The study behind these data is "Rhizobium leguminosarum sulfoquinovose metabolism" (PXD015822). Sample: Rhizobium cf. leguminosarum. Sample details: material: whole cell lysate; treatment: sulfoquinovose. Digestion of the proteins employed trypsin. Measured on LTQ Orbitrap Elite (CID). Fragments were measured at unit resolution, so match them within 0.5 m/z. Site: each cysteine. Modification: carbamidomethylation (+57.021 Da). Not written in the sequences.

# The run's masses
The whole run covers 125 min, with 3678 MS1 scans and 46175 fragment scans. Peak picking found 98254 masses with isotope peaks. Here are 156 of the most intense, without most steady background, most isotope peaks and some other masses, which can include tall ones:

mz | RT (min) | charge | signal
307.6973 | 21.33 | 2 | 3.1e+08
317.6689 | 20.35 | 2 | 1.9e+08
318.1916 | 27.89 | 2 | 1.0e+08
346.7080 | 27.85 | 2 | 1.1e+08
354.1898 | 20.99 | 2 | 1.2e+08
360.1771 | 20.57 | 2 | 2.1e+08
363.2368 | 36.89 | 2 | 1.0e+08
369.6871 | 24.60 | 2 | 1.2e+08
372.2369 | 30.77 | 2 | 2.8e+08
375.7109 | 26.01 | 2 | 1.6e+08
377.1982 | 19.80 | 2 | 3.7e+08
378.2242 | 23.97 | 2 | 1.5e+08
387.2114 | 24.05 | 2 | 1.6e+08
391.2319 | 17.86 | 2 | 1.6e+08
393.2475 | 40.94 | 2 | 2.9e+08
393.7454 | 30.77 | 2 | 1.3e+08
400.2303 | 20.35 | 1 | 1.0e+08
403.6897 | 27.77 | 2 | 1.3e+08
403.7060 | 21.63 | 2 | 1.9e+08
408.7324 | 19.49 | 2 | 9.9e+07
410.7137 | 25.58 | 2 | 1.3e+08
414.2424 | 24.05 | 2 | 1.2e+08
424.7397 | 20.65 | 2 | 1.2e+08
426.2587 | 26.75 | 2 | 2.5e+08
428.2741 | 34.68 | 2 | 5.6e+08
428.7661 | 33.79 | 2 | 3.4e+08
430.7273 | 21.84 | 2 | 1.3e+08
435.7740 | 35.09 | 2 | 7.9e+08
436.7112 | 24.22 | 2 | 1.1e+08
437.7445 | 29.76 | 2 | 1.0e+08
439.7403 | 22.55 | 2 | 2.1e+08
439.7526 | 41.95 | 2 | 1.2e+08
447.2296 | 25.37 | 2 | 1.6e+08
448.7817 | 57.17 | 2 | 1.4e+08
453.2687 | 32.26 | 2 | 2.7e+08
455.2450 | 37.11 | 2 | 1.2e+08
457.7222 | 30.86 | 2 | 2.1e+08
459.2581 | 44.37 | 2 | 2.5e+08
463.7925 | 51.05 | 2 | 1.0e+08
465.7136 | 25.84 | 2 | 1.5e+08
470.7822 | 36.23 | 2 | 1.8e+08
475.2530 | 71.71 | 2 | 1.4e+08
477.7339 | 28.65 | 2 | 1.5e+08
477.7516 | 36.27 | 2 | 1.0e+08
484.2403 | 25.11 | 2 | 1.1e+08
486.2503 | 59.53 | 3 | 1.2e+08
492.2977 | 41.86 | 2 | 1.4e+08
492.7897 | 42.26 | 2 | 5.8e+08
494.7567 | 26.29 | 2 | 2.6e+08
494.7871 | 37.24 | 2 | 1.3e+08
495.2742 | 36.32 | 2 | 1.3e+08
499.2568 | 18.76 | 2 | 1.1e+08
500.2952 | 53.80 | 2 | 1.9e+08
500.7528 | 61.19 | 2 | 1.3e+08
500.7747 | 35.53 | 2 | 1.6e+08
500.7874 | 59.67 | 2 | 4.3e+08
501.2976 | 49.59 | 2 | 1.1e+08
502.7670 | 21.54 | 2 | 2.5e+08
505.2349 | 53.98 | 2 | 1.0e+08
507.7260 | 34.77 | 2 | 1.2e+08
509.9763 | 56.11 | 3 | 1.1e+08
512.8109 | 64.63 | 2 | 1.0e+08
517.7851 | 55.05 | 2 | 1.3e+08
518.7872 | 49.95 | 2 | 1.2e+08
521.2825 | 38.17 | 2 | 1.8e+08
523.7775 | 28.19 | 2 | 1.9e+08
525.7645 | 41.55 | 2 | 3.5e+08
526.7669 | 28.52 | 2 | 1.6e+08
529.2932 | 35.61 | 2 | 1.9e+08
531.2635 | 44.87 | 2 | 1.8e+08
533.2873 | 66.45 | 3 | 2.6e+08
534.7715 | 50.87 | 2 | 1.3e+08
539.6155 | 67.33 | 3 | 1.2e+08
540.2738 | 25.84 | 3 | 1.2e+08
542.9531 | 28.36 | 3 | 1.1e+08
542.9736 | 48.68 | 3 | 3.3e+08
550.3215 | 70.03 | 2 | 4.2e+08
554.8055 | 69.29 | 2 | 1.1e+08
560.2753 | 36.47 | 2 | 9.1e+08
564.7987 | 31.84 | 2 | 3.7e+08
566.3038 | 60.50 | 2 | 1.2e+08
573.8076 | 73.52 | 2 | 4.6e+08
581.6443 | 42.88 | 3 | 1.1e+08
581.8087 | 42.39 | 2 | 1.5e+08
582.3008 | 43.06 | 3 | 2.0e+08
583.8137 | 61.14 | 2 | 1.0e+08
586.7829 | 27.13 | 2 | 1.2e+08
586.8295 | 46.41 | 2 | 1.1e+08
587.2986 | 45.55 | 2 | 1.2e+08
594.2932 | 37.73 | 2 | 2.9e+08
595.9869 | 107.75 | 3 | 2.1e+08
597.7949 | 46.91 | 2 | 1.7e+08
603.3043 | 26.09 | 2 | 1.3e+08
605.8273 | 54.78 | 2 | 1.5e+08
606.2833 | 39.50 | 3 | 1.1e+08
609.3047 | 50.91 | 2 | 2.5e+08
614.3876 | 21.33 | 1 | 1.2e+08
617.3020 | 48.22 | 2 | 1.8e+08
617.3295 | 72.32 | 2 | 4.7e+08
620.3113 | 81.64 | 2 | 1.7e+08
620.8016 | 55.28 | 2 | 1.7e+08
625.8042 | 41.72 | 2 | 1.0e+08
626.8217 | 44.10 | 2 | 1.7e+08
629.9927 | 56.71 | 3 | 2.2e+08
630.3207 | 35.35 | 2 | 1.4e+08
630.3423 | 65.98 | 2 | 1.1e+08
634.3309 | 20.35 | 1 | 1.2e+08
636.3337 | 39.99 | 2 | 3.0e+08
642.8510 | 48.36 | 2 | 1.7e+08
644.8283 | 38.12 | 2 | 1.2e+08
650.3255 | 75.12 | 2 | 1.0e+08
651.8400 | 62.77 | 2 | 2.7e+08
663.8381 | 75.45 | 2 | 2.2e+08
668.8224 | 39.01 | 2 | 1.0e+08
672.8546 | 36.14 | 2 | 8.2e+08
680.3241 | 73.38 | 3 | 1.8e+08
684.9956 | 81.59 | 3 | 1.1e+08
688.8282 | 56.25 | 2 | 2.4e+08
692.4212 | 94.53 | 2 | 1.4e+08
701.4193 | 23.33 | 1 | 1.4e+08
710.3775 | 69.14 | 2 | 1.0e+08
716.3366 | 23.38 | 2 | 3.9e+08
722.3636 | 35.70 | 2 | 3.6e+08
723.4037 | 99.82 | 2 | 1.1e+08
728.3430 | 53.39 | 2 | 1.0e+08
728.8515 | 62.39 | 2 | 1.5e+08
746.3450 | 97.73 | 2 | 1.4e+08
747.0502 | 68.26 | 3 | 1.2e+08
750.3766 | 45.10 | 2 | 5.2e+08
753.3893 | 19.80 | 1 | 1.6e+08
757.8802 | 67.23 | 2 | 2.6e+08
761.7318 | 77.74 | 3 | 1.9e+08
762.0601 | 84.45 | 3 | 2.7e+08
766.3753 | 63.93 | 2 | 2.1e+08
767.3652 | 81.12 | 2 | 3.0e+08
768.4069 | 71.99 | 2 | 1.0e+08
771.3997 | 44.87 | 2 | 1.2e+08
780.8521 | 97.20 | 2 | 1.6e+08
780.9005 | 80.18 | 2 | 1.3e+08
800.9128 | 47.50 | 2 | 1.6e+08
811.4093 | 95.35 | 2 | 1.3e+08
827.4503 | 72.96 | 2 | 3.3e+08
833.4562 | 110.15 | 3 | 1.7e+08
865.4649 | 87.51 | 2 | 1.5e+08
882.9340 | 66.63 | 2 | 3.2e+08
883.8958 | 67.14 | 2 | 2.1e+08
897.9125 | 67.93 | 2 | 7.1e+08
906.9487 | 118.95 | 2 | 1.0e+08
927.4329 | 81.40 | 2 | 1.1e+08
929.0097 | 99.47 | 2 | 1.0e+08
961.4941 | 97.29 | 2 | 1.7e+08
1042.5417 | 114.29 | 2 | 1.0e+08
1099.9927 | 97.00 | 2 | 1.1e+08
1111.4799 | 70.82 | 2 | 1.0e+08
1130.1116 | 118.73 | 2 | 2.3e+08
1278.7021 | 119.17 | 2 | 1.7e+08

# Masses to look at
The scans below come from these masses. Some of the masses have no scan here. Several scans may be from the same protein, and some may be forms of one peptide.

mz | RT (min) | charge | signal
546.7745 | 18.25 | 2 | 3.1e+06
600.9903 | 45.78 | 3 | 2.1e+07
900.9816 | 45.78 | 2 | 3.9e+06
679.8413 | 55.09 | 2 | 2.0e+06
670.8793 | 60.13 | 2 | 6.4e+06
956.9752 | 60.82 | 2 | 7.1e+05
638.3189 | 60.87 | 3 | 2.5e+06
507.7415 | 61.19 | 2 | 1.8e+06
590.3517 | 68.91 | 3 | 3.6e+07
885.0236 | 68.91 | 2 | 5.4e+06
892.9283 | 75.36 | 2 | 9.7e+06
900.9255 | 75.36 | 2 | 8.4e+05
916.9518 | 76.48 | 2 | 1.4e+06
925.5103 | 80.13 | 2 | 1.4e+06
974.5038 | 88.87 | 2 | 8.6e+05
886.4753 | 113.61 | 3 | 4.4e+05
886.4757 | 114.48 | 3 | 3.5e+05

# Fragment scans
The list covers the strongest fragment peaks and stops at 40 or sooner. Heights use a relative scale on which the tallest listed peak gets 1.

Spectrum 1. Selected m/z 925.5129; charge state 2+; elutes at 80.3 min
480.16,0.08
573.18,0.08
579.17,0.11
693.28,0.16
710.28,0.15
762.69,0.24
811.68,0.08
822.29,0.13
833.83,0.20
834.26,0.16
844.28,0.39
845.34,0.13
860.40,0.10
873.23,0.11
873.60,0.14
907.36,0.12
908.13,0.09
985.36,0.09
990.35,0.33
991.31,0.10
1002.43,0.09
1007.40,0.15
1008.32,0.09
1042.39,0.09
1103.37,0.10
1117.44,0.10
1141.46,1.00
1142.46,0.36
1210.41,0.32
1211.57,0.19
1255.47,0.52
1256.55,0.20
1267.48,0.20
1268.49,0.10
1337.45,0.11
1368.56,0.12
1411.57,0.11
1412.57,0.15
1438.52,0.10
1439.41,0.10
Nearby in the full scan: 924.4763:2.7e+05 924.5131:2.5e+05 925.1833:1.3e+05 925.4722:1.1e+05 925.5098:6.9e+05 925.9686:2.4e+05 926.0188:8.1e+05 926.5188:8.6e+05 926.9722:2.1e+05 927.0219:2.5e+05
Top hit: VLIIGSGPAGYTAAVYAAR 99%
Protein: Thioredoxin reductase (trxB, A0A7Y2W6X9, Rhizobium laguerreae)
Assignments: y12 = 1210.41 | y16 2+ = 762.69 | y13 = 1267.48 | y12 M+1 = 1211.57 | y8 = 822.29 | y5 = 579.17 | y15 = 1411.57 | y13 M+1 = 1268.49 | y10 = 1042.39 | y9 = 985.36 | y4 = 480.16

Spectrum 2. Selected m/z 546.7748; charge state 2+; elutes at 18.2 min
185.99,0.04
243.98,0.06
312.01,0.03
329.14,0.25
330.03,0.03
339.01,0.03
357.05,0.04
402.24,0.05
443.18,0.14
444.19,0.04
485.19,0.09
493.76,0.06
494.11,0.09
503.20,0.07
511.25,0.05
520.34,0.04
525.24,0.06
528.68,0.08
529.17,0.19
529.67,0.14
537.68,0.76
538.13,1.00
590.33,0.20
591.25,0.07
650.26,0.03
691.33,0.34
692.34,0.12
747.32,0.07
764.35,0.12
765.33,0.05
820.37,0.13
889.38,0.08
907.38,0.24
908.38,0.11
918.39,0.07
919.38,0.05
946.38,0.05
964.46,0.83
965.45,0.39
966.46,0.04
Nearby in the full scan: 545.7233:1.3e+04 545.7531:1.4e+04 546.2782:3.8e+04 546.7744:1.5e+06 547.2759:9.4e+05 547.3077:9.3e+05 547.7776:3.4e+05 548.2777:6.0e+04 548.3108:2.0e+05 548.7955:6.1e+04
Top hit: KGSETFNPGR 99%
Protein: Peptidyl-prolyl cis-trans isomerase (HLI17_25525, A0A7Y2R8Z5, Rhizobium laguerreae)
Assignments: precursor-H2O 2+ = 538.13 | y9 = 964.46 | y9 M+1 = 965.45 | y6 = 691.33 | y3 = 329.14 | y8 = 907.38 | y5 = 590.33 | y4 = 443.18 | y7 = 820.37 | b7 = 764.35 | y6 M+1 = 692.34 | y8 M+1 = 908.38 | b5-H2O = 485.19 | y8-H2O = 889.38 | b9 = 918.39 | b5 = 503.20 | y5 M+1 = 591.25 | b7-NH3 = 747.32 | b9 M+1 = 919.38 | b4 = 402.24 | y9-H2O = 946.38 | b7 M+1 = 765.33 | y4 M+1 = 444.19 | b2 = 185.99 | b6 = 650.26

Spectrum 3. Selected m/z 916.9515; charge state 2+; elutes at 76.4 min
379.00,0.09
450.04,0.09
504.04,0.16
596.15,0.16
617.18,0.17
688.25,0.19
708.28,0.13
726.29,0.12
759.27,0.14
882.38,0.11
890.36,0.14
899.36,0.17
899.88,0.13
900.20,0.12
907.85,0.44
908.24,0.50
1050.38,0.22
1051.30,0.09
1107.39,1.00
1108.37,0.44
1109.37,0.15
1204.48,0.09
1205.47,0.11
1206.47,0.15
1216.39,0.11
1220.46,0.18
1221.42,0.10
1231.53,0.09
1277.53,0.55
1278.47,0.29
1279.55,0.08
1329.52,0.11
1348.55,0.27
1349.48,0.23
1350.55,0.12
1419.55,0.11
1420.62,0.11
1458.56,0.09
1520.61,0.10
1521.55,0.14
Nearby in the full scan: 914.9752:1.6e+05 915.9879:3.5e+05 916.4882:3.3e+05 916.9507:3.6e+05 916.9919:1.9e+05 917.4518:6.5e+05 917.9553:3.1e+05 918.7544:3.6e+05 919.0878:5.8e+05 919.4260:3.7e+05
Top hit: QAITAAGLGCMAALEAER 99%
Protein: Thioredoxin reductase (trxB, A0A7Y2W6X9, Rhizobium laguerreae)
Assignments: y10 = 1107.39 | y12 = 1277.53 | precursor-H2O 2+ = 908.24 | y10 M+1 = 1108.37 | y12 M+1 = 1278.47 | y13 = 1348.55 | y13 M+1 = 1349.48 | y9 = 1050.38 | y6 = 688.25 | y11 = 1220.46 | y5 = 617.18 | b7-NH3 = 596.15 | y4 = 504.04 | y8 = 890.36 | y7 = 759.27 | b8-H2O = 708.28 | b8 = 726.29 | y14 M+1 = 1420.62 | b13 = 1216.39 | y14 = 1419.55 | b14 = 1329.52 | y11 M+1 = 1221.42 | y15 = 1520.61 | b15 = 1458.56 | y9 M+1 = 1051.30

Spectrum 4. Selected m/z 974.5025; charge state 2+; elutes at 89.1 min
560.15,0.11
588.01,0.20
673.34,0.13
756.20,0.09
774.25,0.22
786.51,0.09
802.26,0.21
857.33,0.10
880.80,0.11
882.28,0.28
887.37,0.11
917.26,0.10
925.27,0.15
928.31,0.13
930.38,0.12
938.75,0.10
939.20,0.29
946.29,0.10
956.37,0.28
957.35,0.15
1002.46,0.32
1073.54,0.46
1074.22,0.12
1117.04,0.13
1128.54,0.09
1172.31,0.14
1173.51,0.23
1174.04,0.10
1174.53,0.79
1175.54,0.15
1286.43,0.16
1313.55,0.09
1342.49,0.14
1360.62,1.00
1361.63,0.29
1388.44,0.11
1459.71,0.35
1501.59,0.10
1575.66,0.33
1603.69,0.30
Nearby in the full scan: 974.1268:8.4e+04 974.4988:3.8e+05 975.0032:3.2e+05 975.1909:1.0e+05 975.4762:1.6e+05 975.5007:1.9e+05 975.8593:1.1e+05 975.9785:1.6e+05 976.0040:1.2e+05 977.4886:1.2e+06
Top hit: TDSGQVWTADTLIIATGAK 99%
Protein: Thioredoxin reductase (trxB, A0A7Y2W6X9, Rhizobium laguerreae)
Assignments: y13 = 1360.62 | y12 = 1174.53 | y11 = 1073.54 | y14 = 1459.71 | y10 = 1002.46 | y13 M+1 = 1361.63 | b7 = 774.25 | b6 or y12 2+ = 588.01 | y12 M+1 = 1175.54 | b9-H2O = 928.31 | y7 = 673.34 | y6 or a6 = 560.15 | y9 = 887.37 | b13 = 1388.44 | b14 = 1501.59 | b8-H2O or y17-H2O 2+ = 857.33 | b9 = 946.29 | y8 = 786.51 | b7-H2O = 756.20

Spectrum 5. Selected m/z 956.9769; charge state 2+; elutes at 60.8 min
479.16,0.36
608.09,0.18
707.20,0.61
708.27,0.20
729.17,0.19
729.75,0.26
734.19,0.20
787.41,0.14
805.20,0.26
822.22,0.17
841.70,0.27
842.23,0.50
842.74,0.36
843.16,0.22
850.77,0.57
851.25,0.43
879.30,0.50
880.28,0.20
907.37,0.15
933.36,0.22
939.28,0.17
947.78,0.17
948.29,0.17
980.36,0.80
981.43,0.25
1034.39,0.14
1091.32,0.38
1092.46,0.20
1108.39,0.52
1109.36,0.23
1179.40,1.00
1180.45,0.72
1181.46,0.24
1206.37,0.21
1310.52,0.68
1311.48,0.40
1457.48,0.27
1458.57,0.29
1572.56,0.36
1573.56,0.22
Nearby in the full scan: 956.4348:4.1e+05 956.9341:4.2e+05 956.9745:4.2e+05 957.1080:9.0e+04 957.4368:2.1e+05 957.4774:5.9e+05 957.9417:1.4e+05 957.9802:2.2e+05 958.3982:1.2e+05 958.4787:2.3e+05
Top hit: VIQDFMAQTGDVEFGKK 99%
Protein: Peptidyl-prolyl cis-trans isomerase (HLI17_25525, A0A7Y2R8Z5, Rhizobium laguerreae)
Assignments: y11 = 1179.40 | y9 = 980.36 | y11 M+1 = 1180.45 | y12 = 1310.52 | y6 = 707.20 | y15 2+ = 850.77 | y10 = 1108.39 | y8 = 879.30 | y12 M+1 = 1311.48 | b10 = 1091.32 | y4 = 479.16 | y14 = 1572.56 | y13 M+1 = 1458.57 | y15-H2O 2+ = 841.70 | y13 = 1457.48 | b7 = 805.20 | y9 M+1 = 981.43 | y10 M+1 = 1109.36 | y14 M+1 = 1573.56 | b8 = 933.36 | b11 = 1206.37 | y8 M+1 = 880.28 | b6 = 734.19 | b10 M+1 = 1092.46 | y6 M+1 = 708.27 | y13 2+ = 729.17 | y5 = 608.09 | precursor-H2O 2+ = 947.78 | y7 = 822.22 | y16 2+ = 907.37 | b9 = 1034.39

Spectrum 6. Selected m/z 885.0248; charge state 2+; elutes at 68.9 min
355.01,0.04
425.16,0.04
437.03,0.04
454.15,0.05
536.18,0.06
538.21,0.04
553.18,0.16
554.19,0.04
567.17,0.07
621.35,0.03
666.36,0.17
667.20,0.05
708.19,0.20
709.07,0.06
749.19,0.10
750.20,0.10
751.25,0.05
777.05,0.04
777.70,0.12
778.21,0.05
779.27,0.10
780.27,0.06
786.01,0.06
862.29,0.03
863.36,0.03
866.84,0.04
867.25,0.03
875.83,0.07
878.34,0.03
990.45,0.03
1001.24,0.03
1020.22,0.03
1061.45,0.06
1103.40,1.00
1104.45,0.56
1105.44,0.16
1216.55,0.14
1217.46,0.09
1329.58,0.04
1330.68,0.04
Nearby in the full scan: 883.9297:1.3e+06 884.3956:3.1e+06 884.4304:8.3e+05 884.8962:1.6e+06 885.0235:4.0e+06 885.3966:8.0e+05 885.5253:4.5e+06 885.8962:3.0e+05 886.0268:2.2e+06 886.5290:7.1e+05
Top hit: VVIQLLPQVAPEHVAR 90%
Protein: Peptidyl-prolyl cis-trans isomerase (HLI17_25525, A0A7Y2R8Z5, Rhizobium laguerreae)
Assignments: y10 = 1103.40 | y10 M+1 = 1104.45 | y6 = 708.19 | b6 = 666.36 | b5 = 553.18 | y11 = 1216.55 | y7 = 779.27 | y11 M+1 = 1217.46 | precursor-H2O 2+ = 875.83 | y14 2+ = 786.01 | y6 M+1 = 709.07 | b10 = 1061.45 | y7 M+1 = 780.27 | b5-NH3 = 536.18 | b6 M+1 = 667.20 | b5 M+1 = 554.19 | y12 = 1329.58 | y12 M+1 = 1330.68 | b9 = 990.45 | y8 = 878.34

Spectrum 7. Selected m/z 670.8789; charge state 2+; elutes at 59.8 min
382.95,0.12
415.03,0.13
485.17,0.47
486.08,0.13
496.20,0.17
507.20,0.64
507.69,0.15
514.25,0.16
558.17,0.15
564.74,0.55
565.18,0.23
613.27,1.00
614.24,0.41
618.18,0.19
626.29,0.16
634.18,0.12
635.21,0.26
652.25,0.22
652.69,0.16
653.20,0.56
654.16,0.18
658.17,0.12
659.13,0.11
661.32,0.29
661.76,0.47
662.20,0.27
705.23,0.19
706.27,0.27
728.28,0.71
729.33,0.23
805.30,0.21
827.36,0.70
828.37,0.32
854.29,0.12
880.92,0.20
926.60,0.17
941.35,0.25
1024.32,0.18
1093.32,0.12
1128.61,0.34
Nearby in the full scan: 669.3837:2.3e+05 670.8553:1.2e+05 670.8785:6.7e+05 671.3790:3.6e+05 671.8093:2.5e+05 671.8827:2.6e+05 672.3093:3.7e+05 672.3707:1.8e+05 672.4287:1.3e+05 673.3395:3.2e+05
Top hit: unidentified

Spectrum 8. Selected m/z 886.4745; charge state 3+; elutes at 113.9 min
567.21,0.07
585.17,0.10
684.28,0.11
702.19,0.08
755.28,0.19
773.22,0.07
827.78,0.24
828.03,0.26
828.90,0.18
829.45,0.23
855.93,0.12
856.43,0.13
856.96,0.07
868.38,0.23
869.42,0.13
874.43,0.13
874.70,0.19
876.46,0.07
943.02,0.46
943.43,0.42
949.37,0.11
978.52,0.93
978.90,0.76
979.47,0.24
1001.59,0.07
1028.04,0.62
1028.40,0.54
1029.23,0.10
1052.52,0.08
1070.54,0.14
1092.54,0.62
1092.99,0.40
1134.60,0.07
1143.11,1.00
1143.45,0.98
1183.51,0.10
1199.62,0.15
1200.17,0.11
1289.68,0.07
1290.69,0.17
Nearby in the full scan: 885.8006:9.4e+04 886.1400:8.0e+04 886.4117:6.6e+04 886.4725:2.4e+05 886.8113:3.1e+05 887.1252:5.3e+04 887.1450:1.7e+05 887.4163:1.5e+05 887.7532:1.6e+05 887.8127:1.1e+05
Top hit: TGTITEVAIDGVFVAIGHAPATELFK 90%
Protein: Thioredoxin reductase (trxB, A0A7Y2W6X9, Rhizobium laguerreae)
Assignments: y22 2+ = 1143.11 | y19 2+ = 978.52 | y21 2+ = 1092.54 | y20 2+ = 1028.04 | y18 2+ = 943.02 | y16 2+ = 829.45 | b9-H2O = 868.38 | b8-H2O = 755.28 | y23 2+ = 1199.62 | y10 = 1070.54 | b9-H2O M+1 = 869.42 | b7-H2O = 684.28 | y11 = 1183.51 | y8 = 876.46 | b8 = 773.22 | b10 = 1001.59

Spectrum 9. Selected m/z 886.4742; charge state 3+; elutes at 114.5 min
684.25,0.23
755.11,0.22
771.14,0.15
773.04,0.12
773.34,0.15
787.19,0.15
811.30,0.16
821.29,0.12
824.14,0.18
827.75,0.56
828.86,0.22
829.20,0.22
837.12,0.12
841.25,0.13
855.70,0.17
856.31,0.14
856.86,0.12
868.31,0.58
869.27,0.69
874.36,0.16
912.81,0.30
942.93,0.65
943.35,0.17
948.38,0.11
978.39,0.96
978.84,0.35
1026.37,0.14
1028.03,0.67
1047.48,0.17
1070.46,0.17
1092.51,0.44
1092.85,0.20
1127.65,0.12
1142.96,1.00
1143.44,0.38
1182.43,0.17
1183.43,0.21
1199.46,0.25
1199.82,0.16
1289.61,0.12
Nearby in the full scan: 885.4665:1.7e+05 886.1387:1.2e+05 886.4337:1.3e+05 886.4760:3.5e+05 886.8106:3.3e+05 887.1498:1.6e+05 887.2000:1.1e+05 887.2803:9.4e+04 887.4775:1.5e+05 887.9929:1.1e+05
Same precursor as scan 8. Shared peaks include that scan's y10, y16 2+, y18 2+, y19 2+, y20 2+, y21 2+, y22 2+ and y23 2+.
Top hit: TGTITEVAIDGVFVAIGHAPATELFK 90%
Protein: Thioredoxin reductase (trxB, A0A7Y2W6X9, Rhizobium laguerreae)
Assignments: y22 2+ = 1142.96 | y19 2+ = 978.39 | y20 2+ = 1028.03 | y18 2+ = 942.93 | y21 2+ = 1092.51 | y16 2+ = 829.20 | y10 = 1070.46 | y23 2+ = 1199.82 | b8 = 773.34

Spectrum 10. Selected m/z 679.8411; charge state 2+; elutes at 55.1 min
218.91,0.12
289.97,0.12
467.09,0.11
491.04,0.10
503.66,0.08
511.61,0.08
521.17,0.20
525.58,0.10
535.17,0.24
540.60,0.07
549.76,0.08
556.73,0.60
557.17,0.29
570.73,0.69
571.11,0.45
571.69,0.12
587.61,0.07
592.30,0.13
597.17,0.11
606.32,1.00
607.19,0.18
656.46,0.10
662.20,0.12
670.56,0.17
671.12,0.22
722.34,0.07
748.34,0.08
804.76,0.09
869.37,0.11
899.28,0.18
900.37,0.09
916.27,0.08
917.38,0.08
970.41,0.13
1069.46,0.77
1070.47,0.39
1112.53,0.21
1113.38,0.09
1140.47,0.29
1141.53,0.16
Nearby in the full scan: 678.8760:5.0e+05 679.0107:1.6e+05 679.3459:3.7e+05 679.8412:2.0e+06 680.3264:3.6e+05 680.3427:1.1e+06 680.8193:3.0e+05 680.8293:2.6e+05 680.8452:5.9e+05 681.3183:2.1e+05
Top hit: YLTGHMPVAVAAE 99%
Protein: Thioredoxin reductase (trxB, A0A7Y2W6X9, Rhizobium laguerreae)
Assignments: b12 2+ = 606.32 | b10 = 1069.46 | b11 2+ = 570.73 | b10 M+1 = 1070.47 | b11 = 1140.47 | b10 2+ = 535.17 | b8 = 899.28 | precursor-H2O 2+ = 670.56 | b11 M+1 = 1141.53 | b9 = 970.41 | y3 = 289.97 | y2 = 218.91 | y10 2+ = 491.04 | b8 M+1 = 900.37

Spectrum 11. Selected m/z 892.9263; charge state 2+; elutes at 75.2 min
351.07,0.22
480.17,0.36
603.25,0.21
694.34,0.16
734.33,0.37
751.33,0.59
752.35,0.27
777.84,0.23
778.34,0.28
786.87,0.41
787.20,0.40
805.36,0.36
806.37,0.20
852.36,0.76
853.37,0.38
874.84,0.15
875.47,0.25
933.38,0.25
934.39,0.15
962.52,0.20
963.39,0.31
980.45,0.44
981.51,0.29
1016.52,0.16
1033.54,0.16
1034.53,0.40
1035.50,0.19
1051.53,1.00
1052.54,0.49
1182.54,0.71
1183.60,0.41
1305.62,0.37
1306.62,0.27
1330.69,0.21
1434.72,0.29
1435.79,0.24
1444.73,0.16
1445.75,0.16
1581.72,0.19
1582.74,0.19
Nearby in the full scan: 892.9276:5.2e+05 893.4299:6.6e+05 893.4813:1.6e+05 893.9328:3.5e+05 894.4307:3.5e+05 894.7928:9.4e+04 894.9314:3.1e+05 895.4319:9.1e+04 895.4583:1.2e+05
Compared with scan 5, this peptide measures about 128.10 Da lighter. Recurring here: that scan's b6, b7, b8 and b9. Shifted by that mass: that scan's y4 to 351.07 (y3 here), y5 to 480.17 (y4 here), y7 to 694.34 (y6 here), y8 to 751.33 (y7 here), y9 to 852.36 (y8 here).
Top hit: VIQDFMAQTGDVEFGK 99%
Protein: Peptidyl-prolyl cis-trans isomerase (HLI17_25525, A0A7Y2R8Z5, Rhizobium laguerreae)
Assignments: y10 = 1051.53 | y8 = 852.36 | y11 = 1182.54 | y7 = 751.33 | y10 M+1 = 1052.54 | y9 = 980.45 | y11 M+1 = 1183.60 | y14 2+ = 786.87 | b9 = 1034.53 | y8 M+1 = 853.37 | b12 = 1305.62 | b6 = 734.33 | y4 = 480.17 | b7 = 805.36 | y9-NH3 = 963.39 | b13 = 1434.72 | y9 M+1 = 981.51 | b12 M+1 = 1306.62 | y7 M+1 = 752.35 | b8 = 933.38 | b13 M+1 = 1435.79 | y14-H2O 2+ = 777.84 | y3 = 351.07 | b5 = 603.25 | y9-H2O = 962.52 | b7 M+1 = 806.37 | b14 M+1 = 1582.74 | b14 = 1581.72 | b9 M+1 = 1035.50 | y13 = 1444.73 | y10-H2O = 1033.54 | y6 = 694.34 | y13 M+1 = 1445.75 | b9-H2O = 1016.52 | b8 M+1 = 934.39

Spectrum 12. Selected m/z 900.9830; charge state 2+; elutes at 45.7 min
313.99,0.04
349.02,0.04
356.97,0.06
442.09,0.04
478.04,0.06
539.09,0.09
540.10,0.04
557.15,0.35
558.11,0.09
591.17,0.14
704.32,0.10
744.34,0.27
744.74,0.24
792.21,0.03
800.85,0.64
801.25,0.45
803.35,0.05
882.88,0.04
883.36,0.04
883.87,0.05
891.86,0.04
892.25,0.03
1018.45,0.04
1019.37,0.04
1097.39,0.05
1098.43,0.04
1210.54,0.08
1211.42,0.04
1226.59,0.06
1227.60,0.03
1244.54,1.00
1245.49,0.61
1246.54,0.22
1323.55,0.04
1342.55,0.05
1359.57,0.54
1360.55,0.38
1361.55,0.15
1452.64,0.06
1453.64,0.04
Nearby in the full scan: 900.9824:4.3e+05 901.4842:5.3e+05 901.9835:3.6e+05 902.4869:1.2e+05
Top hit: AEIKDPENTVILETTK 99%
Protein: Peptidyl-prolyl cis-trans isomerase (HLI17_25525, A0A7Y2R8Z5, Rhizobium laguerreae)
Assignments: y11 = 1244.54 | y14 2+ = 800.85 | y11 M+1 = 1245.49 | y12 = 1359.57 | y12 M+1 = 1360.55 | b5 = 557.15 | y13 2+ = 744.34 | y5 = 591.17 | y6 = 704.32 | b5 M+1 = 558.11 | b5-H2O = 539.09 | b11 = 1210.54 | b13 = 1452.64 | y4 = 478.04 | y11-H2O = 1226.59 | b10 = 1097.39 | y7 = 803.35 | y12-NH3 = 1342.55 | b11 M+1 = 1211.42 | b3 = 313.99 | b4 = 442.09 | b13 M+1 = 1453.64 | y3 = 349.02 | y9 = 1018.45 | precursor-H2O 2+ = 891.86 | b12 = 1323.55 | b10 M+1 = 1098.43

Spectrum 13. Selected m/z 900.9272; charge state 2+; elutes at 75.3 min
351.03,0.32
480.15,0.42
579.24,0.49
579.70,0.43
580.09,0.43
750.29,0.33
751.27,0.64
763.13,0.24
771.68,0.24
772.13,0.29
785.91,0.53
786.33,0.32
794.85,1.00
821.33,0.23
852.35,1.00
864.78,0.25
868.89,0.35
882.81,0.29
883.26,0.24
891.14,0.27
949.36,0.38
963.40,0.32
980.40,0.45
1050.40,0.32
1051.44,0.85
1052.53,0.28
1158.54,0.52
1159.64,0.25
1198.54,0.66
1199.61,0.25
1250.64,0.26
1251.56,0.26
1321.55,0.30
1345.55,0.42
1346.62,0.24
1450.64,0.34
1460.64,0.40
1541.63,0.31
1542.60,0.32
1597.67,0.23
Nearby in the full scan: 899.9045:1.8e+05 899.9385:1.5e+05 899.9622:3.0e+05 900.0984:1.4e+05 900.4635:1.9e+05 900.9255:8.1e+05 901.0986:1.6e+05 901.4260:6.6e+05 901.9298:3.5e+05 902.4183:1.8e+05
Against scan 11, this peptide measures about 16.00 Da heavier. The peaks in common include that scan's y3, y4, y7, y8, y9 and y10. Moved by the same mass: scan 11's b6 to 750.29, b7 to 821.33, b8 to 949.36, b9 to 1050.40, b12 to 1321.55.
Top hit: VIQDFM(+15.99)AQTGDVEFGK 99%
Protein: Peptidyl-prolyl cis-trans isomerase (HLI17_25525, A0A7Y2R8Z5, Rhizobium laguerreae)
Assignments: y14 2+ = 794.85 | y8 = 852.35 | y10 = 1051.44 | y11 = 1198.54 | y7 = 751.27 | y5 = 579.24 | y9 = 980.40 | y4 = 480.15 | y12 = 1345.55 | y13 = 1460.64 | b8 = 949.36 | b13 = 1450.64 | b6 = 750.29 | b9 = 1050.40 | y3 = 351.03 | b12 = 1321.55 | y10 M+1 = 1052.53 | y11 M+1 = 1199.61 | y12 M+1 = 1346.62 | b7 = 821.33 | b14 = 1597.67

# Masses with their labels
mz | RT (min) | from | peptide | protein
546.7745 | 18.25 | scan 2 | KGSETFNPGR | Peptidyl-prolyl cis-trans isomerase (A0A7Y2R8Z5)
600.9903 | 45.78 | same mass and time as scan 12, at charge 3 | AEIKDPENTVILETTK | Peptidyl-prolyl cis-trans isomerase (A0A7Y2R8Z5)
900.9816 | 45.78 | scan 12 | AEIKDPENTVILETTK | Peptidyl-prolyl cis-trans isomerase (A0A7Y2R8Z5)
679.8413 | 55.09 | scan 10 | YLTGHMPVAVAAE | trxB
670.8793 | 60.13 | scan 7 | unassigned | -
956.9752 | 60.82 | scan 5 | VIQDFMAQTGDVEFGKK | Peptidyl-prolyl cis-trans isomerase (A0A7Y2R8Z5)
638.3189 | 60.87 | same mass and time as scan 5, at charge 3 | VIQDFMAQTGDVEFGKK | Peptidyl-prolyl cis-trans isomerase (A0A7Y2R8Z5)
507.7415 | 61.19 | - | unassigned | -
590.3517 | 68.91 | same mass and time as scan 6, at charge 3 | VVIQLLPQVAPEHVAR | Peptidyl-prolyl cis-trans isomerase (A0A7Y2R8Z5)
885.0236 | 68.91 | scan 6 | VVIQLLPQVAPEHVAR | Peptidyl-prolyl cis-trans isomerase (A0A7Y2R8Z5)
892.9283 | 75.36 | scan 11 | VIQDFMAQTGDVEFGK | Peptidyl-prolyl cis-trans isomerase (A0A7Y2R8Z5)
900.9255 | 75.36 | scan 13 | VIQDFM(+15.99)AQTGDVEFGK | Peptidyl-prolyl cis-trans isomerase (A0A7Y2R8Z5)
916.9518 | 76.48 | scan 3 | QAITAAGLGCMAALEAER | trxB
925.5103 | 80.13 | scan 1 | VLIIGSGPAGYTAAVYAAR | trxB
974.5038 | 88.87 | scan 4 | TDSGQVWTADTLIIATGAK | trxB
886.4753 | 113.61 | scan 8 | TGTITEVAIDGVFVAIGHAPATELFK | trxB
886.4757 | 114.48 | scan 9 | TGTITEVAIDGVFVAIGHAPATELFK | trxB

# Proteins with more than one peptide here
- Scans 1, 3, 4, 8, 9 and 10: 5 peptides of Thioredoxin reductase (trxB, A0A7Y2W6X9, Rhizobium laguerreae). These scans cover residues 8-26, 98-116, 231-256 and 294-324 of its 324 residues.
- Scans 2, 5, 6, 11, 12 and 13: 5 peptides of Peptidyl-prolyl cis-trans isomerase (HLI17_25525, A0A7Y2R8Z5, Rhizobium laguerreae). These scans cover residues 2-17, 20-35 and 53-78 of its 169 residues.